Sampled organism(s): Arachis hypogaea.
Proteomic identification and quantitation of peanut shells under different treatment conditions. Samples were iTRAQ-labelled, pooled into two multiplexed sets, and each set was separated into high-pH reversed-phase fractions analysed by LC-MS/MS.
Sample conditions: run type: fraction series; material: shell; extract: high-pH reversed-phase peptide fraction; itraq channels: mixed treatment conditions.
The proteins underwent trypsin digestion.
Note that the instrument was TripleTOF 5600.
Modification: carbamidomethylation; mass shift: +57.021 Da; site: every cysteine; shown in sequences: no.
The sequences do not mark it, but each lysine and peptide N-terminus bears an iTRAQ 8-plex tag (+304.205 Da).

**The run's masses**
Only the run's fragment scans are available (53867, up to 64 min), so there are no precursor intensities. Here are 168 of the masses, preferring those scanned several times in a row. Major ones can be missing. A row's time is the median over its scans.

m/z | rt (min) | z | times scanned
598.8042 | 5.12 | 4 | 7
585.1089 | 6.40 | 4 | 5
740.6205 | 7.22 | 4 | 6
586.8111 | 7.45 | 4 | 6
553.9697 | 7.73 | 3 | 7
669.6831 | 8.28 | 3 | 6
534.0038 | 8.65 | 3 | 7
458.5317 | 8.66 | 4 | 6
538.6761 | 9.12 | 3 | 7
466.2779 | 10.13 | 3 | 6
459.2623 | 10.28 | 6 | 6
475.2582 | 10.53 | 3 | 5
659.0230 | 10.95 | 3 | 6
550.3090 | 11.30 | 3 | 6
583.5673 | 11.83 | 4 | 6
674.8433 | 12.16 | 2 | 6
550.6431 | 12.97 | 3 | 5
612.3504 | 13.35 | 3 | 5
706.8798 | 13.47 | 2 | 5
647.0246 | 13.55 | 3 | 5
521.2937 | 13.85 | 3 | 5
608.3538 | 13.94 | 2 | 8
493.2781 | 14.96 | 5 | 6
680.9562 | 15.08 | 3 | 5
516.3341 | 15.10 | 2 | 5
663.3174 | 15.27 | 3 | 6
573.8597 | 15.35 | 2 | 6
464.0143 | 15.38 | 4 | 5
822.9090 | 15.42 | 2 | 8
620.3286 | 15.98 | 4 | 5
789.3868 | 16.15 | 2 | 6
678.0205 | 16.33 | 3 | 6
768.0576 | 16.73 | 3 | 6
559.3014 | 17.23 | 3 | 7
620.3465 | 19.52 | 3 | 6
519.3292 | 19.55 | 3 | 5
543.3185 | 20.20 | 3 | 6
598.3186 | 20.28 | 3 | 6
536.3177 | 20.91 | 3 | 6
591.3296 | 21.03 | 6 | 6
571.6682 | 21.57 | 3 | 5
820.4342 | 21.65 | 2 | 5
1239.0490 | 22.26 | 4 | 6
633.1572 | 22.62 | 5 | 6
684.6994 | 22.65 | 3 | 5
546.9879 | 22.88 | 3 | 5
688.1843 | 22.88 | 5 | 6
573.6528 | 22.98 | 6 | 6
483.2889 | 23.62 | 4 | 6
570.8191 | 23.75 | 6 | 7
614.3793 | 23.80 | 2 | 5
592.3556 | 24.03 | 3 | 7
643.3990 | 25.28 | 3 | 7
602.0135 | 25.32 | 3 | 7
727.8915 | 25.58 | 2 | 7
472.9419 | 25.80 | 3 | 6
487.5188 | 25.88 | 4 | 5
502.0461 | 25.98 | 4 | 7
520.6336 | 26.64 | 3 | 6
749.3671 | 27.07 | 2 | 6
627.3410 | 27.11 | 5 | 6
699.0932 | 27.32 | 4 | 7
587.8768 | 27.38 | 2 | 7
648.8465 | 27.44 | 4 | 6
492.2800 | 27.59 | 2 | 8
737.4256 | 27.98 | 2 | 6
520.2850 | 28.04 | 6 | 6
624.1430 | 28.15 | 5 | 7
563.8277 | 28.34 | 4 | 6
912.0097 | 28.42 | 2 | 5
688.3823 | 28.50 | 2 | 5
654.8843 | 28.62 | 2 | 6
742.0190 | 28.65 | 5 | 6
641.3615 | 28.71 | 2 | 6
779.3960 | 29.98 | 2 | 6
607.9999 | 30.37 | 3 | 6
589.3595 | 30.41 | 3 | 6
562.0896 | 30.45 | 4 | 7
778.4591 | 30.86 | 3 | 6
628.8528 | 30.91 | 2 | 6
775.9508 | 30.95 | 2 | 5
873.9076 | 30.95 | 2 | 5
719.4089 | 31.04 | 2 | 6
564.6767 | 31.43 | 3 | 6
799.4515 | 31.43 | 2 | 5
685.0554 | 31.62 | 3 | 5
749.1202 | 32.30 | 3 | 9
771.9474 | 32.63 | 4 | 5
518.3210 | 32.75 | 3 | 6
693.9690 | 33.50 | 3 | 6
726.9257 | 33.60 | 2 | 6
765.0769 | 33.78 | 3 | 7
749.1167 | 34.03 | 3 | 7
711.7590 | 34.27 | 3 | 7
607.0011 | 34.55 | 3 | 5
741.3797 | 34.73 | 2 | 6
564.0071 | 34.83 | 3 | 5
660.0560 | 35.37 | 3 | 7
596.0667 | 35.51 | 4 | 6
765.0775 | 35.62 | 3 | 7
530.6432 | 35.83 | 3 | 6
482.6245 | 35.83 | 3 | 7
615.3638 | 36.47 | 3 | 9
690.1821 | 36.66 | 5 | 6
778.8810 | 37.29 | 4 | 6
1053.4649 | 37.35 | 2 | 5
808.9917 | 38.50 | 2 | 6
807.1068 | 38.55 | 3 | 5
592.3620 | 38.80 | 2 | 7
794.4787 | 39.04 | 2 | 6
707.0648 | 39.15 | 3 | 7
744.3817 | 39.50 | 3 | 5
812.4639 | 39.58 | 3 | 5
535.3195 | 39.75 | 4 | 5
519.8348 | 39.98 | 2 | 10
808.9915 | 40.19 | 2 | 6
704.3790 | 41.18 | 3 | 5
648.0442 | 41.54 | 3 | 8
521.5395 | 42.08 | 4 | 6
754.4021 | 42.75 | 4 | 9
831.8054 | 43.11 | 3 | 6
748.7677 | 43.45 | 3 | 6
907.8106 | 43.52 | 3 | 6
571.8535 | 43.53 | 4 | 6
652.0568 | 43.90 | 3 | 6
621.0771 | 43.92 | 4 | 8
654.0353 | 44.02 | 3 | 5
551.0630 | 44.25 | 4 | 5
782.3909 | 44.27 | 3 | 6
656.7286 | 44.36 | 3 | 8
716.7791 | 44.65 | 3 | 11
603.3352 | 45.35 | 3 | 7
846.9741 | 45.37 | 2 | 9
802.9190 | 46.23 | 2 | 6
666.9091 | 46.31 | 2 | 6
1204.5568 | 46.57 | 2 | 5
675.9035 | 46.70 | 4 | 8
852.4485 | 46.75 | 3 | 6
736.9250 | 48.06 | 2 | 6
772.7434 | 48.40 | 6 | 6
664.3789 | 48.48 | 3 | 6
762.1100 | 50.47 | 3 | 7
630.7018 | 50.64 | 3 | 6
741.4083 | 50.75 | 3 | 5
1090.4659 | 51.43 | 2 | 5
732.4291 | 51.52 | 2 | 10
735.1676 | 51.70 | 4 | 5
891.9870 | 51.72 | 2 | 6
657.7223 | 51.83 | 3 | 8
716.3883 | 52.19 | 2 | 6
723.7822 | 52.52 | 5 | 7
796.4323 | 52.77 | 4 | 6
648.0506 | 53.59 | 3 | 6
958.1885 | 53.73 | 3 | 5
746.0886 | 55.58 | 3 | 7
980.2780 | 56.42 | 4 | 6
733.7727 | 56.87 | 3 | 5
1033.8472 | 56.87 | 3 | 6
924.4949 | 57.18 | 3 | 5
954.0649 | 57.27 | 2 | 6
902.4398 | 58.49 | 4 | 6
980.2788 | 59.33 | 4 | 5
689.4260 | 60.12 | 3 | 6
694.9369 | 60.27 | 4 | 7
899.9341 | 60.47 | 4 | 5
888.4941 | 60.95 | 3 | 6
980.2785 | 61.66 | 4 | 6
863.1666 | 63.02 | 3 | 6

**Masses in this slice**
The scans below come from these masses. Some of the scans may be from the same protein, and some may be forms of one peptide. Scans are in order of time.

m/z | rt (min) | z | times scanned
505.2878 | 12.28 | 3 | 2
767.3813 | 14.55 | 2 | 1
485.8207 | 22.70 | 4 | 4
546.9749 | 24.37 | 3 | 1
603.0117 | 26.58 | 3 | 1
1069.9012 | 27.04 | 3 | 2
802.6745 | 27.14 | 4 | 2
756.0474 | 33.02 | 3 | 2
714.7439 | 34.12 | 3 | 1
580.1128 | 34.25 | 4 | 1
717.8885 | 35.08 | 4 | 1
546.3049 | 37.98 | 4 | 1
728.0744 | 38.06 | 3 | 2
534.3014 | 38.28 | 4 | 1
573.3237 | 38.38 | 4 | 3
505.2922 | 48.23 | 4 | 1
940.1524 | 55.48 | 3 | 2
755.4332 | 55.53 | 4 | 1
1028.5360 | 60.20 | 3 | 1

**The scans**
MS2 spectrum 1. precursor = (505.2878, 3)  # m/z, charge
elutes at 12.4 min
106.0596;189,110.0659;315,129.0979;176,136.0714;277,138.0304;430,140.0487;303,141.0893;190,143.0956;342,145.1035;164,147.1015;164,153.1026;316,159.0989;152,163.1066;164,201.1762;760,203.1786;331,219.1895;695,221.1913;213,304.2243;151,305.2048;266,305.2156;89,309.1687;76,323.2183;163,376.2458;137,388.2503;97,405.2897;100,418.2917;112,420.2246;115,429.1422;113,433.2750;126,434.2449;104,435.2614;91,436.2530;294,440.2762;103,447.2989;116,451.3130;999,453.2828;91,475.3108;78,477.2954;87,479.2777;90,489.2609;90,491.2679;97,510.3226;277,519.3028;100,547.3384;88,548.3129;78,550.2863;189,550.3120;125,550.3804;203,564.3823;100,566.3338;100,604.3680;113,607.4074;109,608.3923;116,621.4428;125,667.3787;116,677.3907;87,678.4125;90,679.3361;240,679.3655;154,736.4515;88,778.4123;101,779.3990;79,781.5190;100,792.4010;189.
Peak assignments: y1 +K at 451.3130, y2 +V at 550.3804, y3 +G at 607.4074, y4 +E at 736.4515, b1 +M at 436.2530, b2 +N at 550.2863, b3 +E at 679.3361, b4 +V at 778.4123
Possible sequences: {"MNEVEGVK": "very strong"}

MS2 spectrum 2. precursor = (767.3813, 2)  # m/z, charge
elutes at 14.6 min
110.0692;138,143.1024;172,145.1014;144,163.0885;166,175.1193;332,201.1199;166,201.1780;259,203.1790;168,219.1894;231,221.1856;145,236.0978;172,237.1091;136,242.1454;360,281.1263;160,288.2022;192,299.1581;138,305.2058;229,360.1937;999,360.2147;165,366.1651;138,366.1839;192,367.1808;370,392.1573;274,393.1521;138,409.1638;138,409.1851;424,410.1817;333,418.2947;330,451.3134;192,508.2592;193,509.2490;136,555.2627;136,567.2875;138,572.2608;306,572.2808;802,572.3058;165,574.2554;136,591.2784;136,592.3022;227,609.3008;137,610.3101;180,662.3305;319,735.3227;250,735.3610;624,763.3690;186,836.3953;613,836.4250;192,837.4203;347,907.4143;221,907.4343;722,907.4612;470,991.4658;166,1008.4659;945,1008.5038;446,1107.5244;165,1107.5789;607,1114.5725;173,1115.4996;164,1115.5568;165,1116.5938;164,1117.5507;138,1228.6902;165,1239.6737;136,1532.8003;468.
Peak assignments: -
Possible sequences: unknown

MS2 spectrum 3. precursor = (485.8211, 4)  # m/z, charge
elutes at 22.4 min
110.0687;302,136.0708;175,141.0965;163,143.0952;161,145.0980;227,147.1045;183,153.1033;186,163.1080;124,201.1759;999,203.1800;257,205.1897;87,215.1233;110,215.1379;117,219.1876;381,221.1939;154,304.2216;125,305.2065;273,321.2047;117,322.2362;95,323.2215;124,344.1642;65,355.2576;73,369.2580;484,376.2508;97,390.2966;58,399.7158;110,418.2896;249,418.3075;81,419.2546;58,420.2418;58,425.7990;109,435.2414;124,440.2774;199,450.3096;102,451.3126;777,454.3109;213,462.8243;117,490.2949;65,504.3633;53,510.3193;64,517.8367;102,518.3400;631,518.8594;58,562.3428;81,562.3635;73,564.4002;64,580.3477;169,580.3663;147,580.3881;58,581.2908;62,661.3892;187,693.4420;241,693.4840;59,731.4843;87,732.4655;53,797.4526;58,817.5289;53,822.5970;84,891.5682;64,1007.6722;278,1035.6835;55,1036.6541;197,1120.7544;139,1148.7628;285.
Peak assignments: y1 +K at 451.3126, y2 +E at 580.3663, y3 +L at 693.4420, b1 2+ +K at 369.2580, b2 2+ +L at 425.7990, b3 2+ +G at 454.3109, b4 +Q at 1035.6835, b4 2+ at 518.3400, b5 +L at 1148.7628, y2-H2O at 562.3428, a2 at 822.5970, a4 at 1007.6722, a5 at 1120.7544
Possible sequences: {"KLGQLVLEK": "very strong"}

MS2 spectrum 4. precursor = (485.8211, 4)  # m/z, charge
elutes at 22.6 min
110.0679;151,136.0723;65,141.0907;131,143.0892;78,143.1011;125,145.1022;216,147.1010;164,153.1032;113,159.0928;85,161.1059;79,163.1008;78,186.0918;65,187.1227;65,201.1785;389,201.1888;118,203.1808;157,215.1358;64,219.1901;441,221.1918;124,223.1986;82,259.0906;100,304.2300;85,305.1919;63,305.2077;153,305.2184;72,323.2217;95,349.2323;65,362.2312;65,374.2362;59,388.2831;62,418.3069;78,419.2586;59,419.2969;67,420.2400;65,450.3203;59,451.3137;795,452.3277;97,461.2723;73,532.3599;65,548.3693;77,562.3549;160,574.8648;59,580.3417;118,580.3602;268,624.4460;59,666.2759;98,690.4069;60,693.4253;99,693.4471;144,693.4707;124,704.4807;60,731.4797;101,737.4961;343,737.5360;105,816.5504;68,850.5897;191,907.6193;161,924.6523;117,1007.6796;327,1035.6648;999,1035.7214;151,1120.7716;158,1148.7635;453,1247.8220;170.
The same precursor as scan 3 and at about the same time. Shared peaks include that scan's b4, b5, y1, y2 and y3.
Peak assignments: y1 +K at 451.3137, y2 +E at 580.3602, y3 +L at 693.4471, b2 +KL at 850.5897, b3 +G at 907.6193, b4 +Q at 1035.6648, b5 +L at 1148.7635, b6 +V at 1247.8220, y2-H2O at 562.3549, a4 at 1007.6796
Possible sequences: {"KLGQLVLEK": "very strong"}

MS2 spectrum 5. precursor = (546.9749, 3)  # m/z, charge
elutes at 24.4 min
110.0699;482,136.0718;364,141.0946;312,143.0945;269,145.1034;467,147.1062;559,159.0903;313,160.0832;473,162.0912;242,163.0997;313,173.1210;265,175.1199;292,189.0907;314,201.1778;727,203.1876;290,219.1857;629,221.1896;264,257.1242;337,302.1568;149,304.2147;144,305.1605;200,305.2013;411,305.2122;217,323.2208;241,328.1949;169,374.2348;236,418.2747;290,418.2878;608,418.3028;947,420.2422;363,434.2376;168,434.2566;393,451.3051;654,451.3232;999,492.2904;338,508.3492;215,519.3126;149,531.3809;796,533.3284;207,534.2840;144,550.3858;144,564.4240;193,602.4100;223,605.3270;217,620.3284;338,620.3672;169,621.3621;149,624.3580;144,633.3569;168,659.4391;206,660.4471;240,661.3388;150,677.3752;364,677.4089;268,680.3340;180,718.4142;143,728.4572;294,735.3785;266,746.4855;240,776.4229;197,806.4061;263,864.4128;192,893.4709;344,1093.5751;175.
Peak assignments: y1 +R at 175.1199, y4 +AVF at 492.2904, y7 +GGA at 677.3752, y8 +E at 806.4061, b1 +L at 418.3028, b2 +I at 531.3809, b3 +A at 602.4100, b4 +G at 659.4391, b5 +S at 746.4855, y2-NH3 at 305.1605, b5-H2O at 728.4572, internal GGAA at 257.1242, cleaved tag at 305.2122
Possible sequences: {"LIAGSSEGGAAVFR": "very strong"}

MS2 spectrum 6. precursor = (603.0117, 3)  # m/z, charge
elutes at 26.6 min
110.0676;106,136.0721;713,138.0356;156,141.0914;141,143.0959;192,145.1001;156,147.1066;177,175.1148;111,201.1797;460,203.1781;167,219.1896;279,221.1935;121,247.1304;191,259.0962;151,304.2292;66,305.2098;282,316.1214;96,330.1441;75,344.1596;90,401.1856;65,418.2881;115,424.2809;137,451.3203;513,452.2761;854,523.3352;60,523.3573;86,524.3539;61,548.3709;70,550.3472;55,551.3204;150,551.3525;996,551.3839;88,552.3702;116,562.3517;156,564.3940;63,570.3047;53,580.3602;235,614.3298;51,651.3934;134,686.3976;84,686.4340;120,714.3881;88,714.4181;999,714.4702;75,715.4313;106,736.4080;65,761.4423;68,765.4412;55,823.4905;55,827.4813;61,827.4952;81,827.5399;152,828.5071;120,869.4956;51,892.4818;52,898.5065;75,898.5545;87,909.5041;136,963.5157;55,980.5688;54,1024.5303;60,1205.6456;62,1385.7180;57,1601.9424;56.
Peak assignments: y1 +K at 451.3203, y2 +E at 580.3602, y3 +A at 651.3934, y4 +N at 765.4412, y6 +SG at 909.5041, b1 +F at 452.2761, b2 +V at 551.3525, b3 +Y at 714.4181, b4 +L at 827.4952, y2-H2O at 562.3517, y6-NH3 at 892.4818, y7-NH3 at 963.5157, a1 at 424.2809, a2 at 523.3573
Possible sequences: {"FVYLASGNAEK": "very strong"}

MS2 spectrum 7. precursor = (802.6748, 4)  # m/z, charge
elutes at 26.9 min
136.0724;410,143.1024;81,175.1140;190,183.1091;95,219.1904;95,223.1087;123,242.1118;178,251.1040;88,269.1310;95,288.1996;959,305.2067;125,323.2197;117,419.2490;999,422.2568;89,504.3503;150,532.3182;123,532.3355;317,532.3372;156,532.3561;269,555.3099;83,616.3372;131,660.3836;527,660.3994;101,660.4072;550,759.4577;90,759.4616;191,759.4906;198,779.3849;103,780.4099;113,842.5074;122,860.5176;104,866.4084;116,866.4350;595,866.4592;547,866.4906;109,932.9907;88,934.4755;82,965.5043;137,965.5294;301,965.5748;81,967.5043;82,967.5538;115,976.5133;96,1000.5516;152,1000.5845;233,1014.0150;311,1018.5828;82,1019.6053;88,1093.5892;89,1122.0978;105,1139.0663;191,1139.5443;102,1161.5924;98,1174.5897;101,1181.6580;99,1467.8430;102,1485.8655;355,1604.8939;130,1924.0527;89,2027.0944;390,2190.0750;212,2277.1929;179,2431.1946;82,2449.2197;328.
Peak assignments: -
Possible sequences: unassigned

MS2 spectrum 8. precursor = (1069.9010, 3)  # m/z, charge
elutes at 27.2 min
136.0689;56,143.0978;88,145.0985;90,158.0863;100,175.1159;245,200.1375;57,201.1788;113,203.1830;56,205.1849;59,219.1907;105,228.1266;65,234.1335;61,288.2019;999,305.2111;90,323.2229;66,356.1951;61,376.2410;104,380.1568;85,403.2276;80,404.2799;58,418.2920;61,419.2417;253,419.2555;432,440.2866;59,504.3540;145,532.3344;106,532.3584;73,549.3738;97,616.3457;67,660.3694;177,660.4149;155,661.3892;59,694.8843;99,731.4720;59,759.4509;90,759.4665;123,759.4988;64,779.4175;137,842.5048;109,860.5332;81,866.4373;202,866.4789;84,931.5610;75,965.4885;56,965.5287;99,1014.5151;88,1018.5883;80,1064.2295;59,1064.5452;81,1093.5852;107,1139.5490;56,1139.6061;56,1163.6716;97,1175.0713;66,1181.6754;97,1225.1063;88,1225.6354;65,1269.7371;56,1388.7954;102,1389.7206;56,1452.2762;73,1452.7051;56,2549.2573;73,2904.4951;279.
Peak assignments: y15 2+ at 1139.6061, y17 2+ +NG at 1225.1063, b1 +N at 419.2555, b2 +L at 532.3344, b5 +AVG at 759.4665, b8 +NGY at 1093.5852, a2 at 504.3540, a5 at 731.4720, prec-NH3 3+ at 1064.2295, cleaved tag at 305.2111
Possible sequences: {"NLAVGNGYDEEN(+0.98)SSKVEGGRAK": "very weak", "GFTKICMYIIGESEERM(+15.99)HLLR": "very weak", "NLAVGNGYDEENSSKVEGGRAK picked at isotope +1": "very weak", "NLAVGN(+0.98)GYDEENSSKVEGGRAK": "very weak"}

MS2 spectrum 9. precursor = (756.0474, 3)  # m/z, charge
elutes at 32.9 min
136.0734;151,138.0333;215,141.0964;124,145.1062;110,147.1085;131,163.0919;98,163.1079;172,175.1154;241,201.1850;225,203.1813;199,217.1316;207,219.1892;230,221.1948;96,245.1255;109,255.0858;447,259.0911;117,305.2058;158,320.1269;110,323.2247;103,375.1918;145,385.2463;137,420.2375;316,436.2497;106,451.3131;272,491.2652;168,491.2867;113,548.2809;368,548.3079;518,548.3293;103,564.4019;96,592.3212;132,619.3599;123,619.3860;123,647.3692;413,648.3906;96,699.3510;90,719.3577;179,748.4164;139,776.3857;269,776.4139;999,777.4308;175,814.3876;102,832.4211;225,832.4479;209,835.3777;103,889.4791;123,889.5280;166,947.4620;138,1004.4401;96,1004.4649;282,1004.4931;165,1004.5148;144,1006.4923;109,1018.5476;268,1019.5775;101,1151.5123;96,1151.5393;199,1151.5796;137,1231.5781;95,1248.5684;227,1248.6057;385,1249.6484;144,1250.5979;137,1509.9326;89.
Peak assignments: y3 +AER at 375.1918, y7 at 832.4211, y9 +GD at 1004.4649, y10 +F at 1151.5393, y11 +P at 1248.5684, b1 +D at 420.2375, b3 +AG at 548.3079, b4 +V at 647.3692, b5 +E at 776.4139, b6 +I at 889.4791, b7 +E at 1018.5476, y11-NH3 at 1231.5781, a5 at 748.4164, internal FGD at 320.1269
Possible sequences: {"DAGVEIEPFGDLNTEAER": "very strong"}

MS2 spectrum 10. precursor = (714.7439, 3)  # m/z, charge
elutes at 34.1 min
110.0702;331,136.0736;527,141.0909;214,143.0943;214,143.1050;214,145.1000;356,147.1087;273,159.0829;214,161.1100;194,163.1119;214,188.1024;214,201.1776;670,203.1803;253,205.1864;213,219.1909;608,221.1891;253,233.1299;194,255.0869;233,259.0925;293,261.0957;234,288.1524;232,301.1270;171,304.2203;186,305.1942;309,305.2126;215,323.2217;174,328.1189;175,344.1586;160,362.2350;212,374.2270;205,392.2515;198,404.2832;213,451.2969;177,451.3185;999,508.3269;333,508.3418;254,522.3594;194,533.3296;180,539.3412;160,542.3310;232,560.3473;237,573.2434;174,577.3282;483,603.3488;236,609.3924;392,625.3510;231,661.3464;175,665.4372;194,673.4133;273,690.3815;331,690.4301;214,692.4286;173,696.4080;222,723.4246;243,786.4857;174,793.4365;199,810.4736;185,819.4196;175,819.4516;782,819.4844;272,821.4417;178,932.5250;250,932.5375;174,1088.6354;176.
Peak assignments: y1 +K at 451.3185, y2 +G at 508.3418, y3 +T at 609.3924, y3 2+ at 305.1942, y4 +N at 723.4246, y5 +S at 810.4736, b1 +S at 392.2515, b3 +AN at 577.3282, b5 +IE at 819.4516, b6 +I at 932.5375, y5-NH3 at 793.4365, cleaved tag at 305.2126
Possible sequences: {"SANIEISSLLSNTGK": "strong"}

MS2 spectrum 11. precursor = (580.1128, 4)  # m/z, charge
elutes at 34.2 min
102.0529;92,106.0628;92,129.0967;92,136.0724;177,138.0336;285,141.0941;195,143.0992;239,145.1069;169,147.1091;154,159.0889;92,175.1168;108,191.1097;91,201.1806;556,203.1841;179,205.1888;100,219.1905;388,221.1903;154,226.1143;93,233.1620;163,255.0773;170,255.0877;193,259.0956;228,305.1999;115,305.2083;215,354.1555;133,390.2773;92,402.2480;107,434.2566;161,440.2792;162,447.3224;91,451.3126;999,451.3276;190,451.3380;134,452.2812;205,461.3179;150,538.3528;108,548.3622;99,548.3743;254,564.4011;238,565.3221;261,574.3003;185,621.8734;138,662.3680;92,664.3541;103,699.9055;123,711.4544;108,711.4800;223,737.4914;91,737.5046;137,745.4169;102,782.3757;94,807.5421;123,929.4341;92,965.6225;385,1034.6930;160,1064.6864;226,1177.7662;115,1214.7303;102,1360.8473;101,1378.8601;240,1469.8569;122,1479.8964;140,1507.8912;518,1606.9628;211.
Peak assignments: y1 +K at 451.3126, y2 +I at 564.4011, y3 +F at 711.4800, b1 +K at 737.5046, b3 +LD at 965.6225, b4 +V at 1064.6864, b5 +L at 1177.7662, b7 +SN at 1378.8601, b8 +E at 1507.8912, b9 +V at 1606.9628, b7-H2O at 1360.8473, a8 at 1479.8964
Possible sequences: {"KLDVLSNEVFIK": "very strong"}

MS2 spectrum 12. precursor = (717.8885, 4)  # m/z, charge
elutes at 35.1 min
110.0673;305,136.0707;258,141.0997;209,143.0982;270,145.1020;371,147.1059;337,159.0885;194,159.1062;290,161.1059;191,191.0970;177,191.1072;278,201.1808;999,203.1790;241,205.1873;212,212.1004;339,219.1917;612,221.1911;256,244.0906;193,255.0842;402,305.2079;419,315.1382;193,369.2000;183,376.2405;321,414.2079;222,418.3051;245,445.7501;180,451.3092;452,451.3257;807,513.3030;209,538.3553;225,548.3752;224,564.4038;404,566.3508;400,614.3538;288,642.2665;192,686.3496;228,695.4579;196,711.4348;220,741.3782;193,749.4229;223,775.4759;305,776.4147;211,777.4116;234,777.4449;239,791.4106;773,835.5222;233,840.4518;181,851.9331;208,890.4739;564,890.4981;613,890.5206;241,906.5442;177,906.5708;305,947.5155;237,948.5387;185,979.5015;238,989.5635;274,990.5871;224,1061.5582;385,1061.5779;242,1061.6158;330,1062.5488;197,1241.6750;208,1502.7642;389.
Peak assignments: y1 +K at 451.3257, y2 +L at 564.4038, y5 +PNM at 906.5442, b2 +AH at 513.3030, b3 +T at 614.3538, b4 +Y at 777.4116, b5 +L at 890.4981, b5 2+ at 445.7501, b6 +G at 947.5155, b7 +N at 1061.5779, b11 at 1502.7642, b13 2+ +AE at 851.9331, b9-H2O at 1241.6750, a4 at 749.4229
Possible sequences: {"AHTYLGNPTNEAEIFPNMLK": "very strong"}

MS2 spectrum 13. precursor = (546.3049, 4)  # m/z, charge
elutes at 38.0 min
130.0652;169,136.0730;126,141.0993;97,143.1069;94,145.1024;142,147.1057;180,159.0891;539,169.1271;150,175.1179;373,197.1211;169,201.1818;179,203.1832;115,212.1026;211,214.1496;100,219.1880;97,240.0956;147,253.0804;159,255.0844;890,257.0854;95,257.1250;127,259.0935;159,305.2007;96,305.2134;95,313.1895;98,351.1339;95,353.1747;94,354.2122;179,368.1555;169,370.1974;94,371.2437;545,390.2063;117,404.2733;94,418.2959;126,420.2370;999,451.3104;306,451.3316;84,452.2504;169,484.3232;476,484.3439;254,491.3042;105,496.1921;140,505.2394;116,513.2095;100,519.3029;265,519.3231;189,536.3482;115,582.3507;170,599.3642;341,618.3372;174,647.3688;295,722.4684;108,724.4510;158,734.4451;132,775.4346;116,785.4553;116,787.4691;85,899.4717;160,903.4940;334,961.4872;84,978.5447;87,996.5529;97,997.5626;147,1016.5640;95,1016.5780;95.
Peak assignments: y1 +R at 175.1179, y3 +PV at 371.2437, y4 +L at 484.3232, y7 +NWD at 899.4717, b1 +D at 420.2370, b2 +V at 519.3029, b3 +Q at 647.3688, b4 +Q at 775.4346, b5 +Q at 903.4940, b6 +L at 1016.5640, y3-NH3 at 354.2122, a2 at 491.3042, internal PNWD at 513.2095, Imm-W at 159.0891, cleaved tag at 305.2134
Possible sequences: {"DVQQQLAVPNWDLPVR": "very strong"}

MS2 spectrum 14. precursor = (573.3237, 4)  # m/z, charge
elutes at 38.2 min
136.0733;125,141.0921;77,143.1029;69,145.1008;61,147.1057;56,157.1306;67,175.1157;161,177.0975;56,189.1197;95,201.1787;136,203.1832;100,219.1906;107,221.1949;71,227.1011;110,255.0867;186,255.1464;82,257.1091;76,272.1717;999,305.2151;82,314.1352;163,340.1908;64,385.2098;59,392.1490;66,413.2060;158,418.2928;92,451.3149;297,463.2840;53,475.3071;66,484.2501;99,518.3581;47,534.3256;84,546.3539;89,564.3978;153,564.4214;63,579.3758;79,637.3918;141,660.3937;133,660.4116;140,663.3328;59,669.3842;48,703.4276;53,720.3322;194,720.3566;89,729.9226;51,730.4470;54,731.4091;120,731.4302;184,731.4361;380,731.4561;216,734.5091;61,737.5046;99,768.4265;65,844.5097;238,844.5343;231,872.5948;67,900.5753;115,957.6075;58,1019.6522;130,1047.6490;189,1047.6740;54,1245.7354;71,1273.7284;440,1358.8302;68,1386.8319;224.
Peak assignments: y1 +R at 175.1157, y2 +P at 272.1717, y6 at 720.3322, b1 +K at 737.5046, b2 +Y at 900.5753, b3 +F at 1047.6490, b5 +PE at 1273.7284, b6 +L at 1386.8319, y2-NH3 at 255.1464, a2 at 872.5948, a3 at 1019.6522, a6 at 1358.8302, Imm-Y at 136.0733, cleaved tag at 305.2151
Possible sequences: {"KYFPELAIGFEDPR": "very strong"}

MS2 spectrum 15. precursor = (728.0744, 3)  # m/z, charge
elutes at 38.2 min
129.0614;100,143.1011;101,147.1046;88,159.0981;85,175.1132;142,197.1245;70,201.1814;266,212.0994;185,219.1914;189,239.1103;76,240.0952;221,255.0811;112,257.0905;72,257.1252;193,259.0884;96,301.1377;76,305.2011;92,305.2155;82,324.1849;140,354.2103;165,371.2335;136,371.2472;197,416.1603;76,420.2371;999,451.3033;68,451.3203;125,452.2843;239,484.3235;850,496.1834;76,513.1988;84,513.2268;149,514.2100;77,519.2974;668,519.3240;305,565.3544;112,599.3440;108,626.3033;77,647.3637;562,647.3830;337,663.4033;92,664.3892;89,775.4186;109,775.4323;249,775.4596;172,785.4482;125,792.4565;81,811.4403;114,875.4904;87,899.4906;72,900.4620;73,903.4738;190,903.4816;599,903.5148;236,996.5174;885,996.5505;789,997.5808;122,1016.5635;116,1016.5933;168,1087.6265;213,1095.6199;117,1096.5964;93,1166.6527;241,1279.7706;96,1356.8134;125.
The same neutral mass as scan 13, in a different charge state and at about the same time. Recurring here: scan 13's b1, b3, b4, b5, b6, y3, y4 and y7.
Peak assignments: y3 +PVR at 371.2335, y4 +L at 484.3235, y5 +D at 599.3440, y7 +NW at 899.4906, y8 +P at 996.5174, y10 +AV at 1166.6527, b1 +D at 420.2371, b3 +VQ at 647.3637, b4 +Q at 775.4186, b5 +Q at 903.4816, b6 +L at 1016.5635, b7 +A at 1087.6265, y3-NH3 at 354.2103, a5 at 875.4904
Possible sequences: {"DVQQQLAVPNWDLPVR": "very strong"}

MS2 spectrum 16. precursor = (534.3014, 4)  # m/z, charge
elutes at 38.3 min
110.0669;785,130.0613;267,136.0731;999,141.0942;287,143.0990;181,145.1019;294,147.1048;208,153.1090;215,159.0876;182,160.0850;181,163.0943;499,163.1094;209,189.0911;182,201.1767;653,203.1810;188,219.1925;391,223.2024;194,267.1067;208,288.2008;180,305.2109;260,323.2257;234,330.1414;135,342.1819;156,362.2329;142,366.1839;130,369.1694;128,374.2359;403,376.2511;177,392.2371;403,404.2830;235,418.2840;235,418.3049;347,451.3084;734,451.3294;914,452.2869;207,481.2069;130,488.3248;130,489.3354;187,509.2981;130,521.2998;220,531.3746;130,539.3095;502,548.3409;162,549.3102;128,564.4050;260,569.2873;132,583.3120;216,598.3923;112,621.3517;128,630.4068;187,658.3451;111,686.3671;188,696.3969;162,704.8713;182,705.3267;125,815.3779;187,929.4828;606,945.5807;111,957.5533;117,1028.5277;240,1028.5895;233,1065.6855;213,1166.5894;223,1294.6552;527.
Peak assignments: y2 +IK at 564.4050, b1 +S at 392.2371, b2 +F at 539.3095, b5 +FQD at 929.4828, b6 +V at 1028.5277, b7 2+ +H at 583.3120, b8 +E at 1294.6552, b2-H2O at 521.2998, internal DVHE at 481.2069, Imm-Y at 136.0731
Possible sequences: {"SFFQDVHELYIK": "very strong"}

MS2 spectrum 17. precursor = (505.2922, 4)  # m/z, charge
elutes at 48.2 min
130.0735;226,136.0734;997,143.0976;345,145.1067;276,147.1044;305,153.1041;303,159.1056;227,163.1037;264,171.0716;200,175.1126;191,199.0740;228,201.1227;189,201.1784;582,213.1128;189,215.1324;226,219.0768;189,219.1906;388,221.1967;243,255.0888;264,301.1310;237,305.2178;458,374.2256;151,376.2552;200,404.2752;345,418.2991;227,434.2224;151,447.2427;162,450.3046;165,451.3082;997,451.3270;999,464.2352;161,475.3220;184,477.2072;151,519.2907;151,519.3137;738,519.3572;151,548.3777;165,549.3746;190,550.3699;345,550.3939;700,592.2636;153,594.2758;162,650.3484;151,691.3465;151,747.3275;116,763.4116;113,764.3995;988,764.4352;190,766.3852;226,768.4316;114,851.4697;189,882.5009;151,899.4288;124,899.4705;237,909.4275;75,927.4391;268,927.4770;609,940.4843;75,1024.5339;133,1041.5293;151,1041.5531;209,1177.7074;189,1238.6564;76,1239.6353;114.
Peak assignments: y1 +K at 451.3270, y2 +V at 550.3939, b1 +V at 404.2752, b2 +D at 519.3137, b3 +M at 650.3484, b4 +N at 764.3995, b5 +Y at 927.4391, b5-H2O at 909.4275, a5 at 899.4705, Imm-Y at 136.0734, cleaved tag at 305.2178
Possible sequences: {"VDMNYLESLVVK": "very strong"}

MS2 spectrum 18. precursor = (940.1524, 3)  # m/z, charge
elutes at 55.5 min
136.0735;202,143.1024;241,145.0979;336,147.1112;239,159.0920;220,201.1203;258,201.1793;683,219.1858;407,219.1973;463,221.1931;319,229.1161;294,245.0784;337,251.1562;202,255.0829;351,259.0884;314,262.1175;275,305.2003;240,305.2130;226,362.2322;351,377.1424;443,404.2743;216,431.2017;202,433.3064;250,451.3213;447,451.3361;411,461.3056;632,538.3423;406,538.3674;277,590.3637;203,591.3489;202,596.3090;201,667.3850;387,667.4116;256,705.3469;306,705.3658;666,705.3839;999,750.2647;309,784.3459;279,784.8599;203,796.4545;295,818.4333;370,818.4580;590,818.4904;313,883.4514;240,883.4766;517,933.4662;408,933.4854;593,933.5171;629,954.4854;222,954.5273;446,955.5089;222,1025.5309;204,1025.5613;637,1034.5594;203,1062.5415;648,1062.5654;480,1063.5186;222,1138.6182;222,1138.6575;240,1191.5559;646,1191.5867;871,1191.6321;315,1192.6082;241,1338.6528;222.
Peak assignments: y1 +K at 451.3213, y2 +S at 538.3423, y3 +E at 667.3850, y5 +SE at 883.4766, y7 +AA at 1025.5309, y8 +I at 1138.6182, b1 +G at 362.2322, b2 +V at 461.3056, b4 +ED at 705.3658, b5 +I at 818.4580, b6 +D at 933.4854, b7 +E at 1062.5415, b8 +E at 1191.5559, b9 +F at 1338.6528, a2 at 433.3064, internal FND at 377.1424, cleaved tag at 305.2130
Possible sequences: {"GVEDIDEEFNDLIAASEESK": "very strong"}

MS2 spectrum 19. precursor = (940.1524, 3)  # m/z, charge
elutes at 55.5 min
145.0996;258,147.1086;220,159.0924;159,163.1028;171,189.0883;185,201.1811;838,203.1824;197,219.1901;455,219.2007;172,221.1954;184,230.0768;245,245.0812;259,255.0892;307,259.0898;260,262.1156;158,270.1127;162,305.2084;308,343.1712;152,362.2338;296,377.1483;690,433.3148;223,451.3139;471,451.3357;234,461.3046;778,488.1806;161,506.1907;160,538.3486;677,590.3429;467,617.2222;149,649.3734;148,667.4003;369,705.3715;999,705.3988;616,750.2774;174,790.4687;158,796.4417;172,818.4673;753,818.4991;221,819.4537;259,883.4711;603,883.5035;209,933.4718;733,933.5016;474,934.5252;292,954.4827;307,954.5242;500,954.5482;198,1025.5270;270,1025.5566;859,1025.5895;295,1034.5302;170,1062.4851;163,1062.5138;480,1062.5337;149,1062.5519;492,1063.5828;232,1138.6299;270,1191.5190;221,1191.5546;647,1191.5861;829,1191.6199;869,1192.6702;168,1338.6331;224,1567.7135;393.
The same precursor as scan 18 and at about the same time. Shared peaks include scan 18's b8, b9, y1, y2, y3, y5, y7 and y8.
Peak assignments: y1 +K at 451.3139, y2 +S at 538.3486, y3 +E at 667.4003, y4 +E at 796.4417, y5 +S at 883.4711, y7 +AA at 1025.5270, y8 +I at 1138.6299, b1 +G at 362.2338, b2 +V at 461.3046, b3 +E at 590.3429, b4 +D at 705.3715, b5 +I at 818.4673, b6 +D at 933.4718, b7 +E at 1062.5337, b8 +E at 1191.5546, b9 +F at 1338.6331, b11 +ND at 1567.7135, y3-H2O at 649.3734, a2 at 433.3148, a7 at 1034.5302, internal FND at 377.1483, internal EFND at 506.1907
Possible sequences: {"GVEDIDEEFNDLIAASEESK": "very strong"}

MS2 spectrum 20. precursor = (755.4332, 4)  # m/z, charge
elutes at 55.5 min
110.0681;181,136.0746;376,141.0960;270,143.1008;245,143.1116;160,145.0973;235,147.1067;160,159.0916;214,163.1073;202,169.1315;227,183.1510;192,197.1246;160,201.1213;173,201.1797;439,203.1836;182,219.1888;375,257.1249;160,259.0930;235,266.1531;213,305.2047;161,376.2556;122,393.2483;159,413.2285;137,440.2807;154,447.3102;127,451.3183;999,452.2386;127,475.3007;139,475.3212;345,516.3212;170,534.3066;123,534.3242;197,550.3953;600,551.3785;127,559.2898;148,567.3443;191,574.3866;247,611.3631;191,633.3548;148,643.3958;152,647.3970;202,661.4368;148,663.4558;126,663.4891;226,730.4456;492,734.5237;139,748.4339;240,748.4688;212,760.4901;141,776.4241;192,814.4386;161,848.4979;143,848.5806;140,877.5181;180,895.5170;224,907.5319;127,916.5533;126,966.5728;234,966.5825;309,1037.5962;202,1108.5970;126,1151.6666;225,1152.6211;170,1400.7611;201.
Peak assignments: y1 +K at 451.3183, y2 +V at 550.3953, b2 +GL at 475.3212, b3 +V at 574.3866, b6 +SSF at 895.5170, b7 +A at 966.5728, b8 +A at 1037.5962, b4-H2O at 643.3958, b5-H2O at 730.4456, b6-H2O at 877.5181, internal AAN at 257.1249, internal PVSFQ at 559.2898
Possible sequences: {"GLVSSFAANPVSFQQSFVNAIVK": "strong"}

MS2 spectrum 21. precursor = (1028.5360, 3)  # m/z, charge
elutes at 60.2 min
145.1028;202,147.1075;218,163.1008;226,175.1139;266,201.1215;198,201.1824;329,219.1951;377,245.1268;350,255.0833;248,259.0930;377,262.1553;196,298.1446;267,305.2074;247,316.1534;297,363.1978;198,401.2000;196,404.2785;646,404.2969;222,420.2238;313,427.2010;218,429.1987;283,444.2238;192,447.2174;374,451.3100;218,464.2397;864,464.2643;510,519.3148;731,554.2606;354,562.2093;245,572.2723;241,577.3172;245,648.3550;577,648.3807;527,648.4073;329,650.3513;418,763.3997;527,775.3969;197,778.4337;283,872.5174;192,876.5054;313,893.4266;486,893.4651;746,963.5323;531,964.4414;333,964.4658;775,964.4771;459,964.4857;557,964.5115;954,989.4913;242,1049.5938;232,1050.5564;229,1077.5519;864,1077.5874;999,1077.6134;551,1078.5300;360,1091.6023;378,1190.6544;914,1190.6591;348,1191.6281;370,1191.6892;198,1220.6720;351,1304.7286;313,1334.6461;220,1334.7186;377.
Peak assignments: y2 +SR at 262.1553, y3 +T at 363.1978, y4 +T at 464.2397, y6 +AI at 648.3550, y7 +D at 763.3997, y12 at 1334.6461, b1 +V at 404.2785, b2 +D at 519.3148, b3 +M at 650.3513, b5 +QD at 893.4266, b6 +A at 964.4658, b7 +L at 1077.5519, b8 +L at 1190.6544, y2-NH3 at 245.1268, y4-NH3 at 447.2174, internal DAIT at 401.2000
Possible sequences: {"VDMQDALLIMDSLDQQSLDAITTSR": "very strong"}

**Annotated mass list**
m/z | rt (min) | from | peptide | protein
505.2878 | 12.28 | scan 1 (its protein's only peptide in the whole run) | MNEVEGVK | Uncharacterized protein (A0A445C9R9) (rests on one peptide)
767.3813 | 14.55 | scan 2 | unknown | -
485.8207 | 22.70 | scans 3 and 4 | KLGQLVLEK | aspartate--tRNA ligase (A0A445CWQ9)
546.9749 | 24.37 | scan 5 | LIAGSSEGGAAVFR | aspartate--tRNA ligase (A0A445CWQ9)
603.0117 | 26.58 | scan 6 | FVYLASGNAEK | Suppressor of forked domain-containing protein (A0A445CPT5)
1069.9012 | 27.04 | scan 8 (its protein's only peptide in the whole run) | NLAVGNGYDEEN(+0.98)SSKVEGGRAK (only a guess) | RED-like N-terminal domain-containing protein (A0A445A2Y5), if the peptide is right (rests on one peptide)
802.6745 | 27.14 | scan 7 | unknown | -
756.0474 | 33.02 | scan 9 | DAGVEIEPFGDLNTEAER | aspartate--tRNA ligase (A0A445CWQ9)
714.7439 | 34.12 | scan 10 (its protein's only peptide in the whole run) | SANIEISSLLSNTGK | C3H1-type domain-containing protein (A0A445B583) (rests on one peptide)
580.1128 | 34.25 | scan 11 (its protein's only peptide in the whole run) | KLDVLSNEVFIK | Fructose-1,6-bisphosphatase, cytosolic (A0A444YX51) (rests on one peptide)
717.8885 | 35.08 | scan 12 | AHTYLGNPTNEAEIFPNMLK | Acetolactate synthase (A0A445C208)
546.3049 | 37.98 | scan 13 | DVQQQLAVPNWDLPVR | Acetolactate synthase (A0A445C208)
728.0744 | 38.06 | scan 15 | DVQQQLAVPNWDLPVR | Acetolactate synthase (A0A445C208)
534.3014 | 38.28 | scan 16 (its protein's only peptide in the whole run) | SFFQDVHELYIK | Trafficking protein particle complex subunit (A0A445B7X8) (rests on one peptide)
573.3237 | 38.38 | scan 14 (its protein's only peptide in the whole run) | KYFPELAIGFEDPR | PABS domain-containing protein (A0A445CB10) (rests on one peptide)
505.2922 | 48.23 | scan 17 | VDMNYLESLVVK | Suppressor of forked domain-containing protein (A0A445CPT5)
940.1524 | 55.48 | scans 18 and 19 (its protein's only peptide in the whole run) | GVEDIDEEFNDLIAASEESK | Major facilitator superfamily (MFS) profile domain-containing protein (A0A444ZMD8) (rests on one peptide)
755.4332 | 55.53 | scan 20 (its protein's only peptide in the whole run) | GLVSSFAANPVSFQQSFVNAIVK | Peroxidase (A0A444YQU9) (rests on one peptide)
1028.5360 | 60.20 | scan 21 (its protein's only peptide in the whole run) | VDMQDALLIMDSLDQQSLDAITTSR | Uncharacterized protein (A0A445C9R5) (rests on one peptide)

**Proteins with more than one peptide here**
- Scans 3, 4, 5 and 9: 3 peptides of aspartate--tRNA ligase (Ahy_A06g030553, A0A445CWQ9). These scans cover residues 268-281 and 402-428 of its 546 residues.
- Scans 6 and 17: 2 peptides of Suppressor of forked domain-containing protein (Ahy_A06g027801, A0A445CPT5). These scans cover residues 691-701 and 736-747 of its 947 residues.
- Scans 12, 13 and 15: 2 peptides of Acetolactate synthase (Ahy_A08g041222, A0A445C208). These scans cover residues 252-267 and 580-599 of its 666 residues.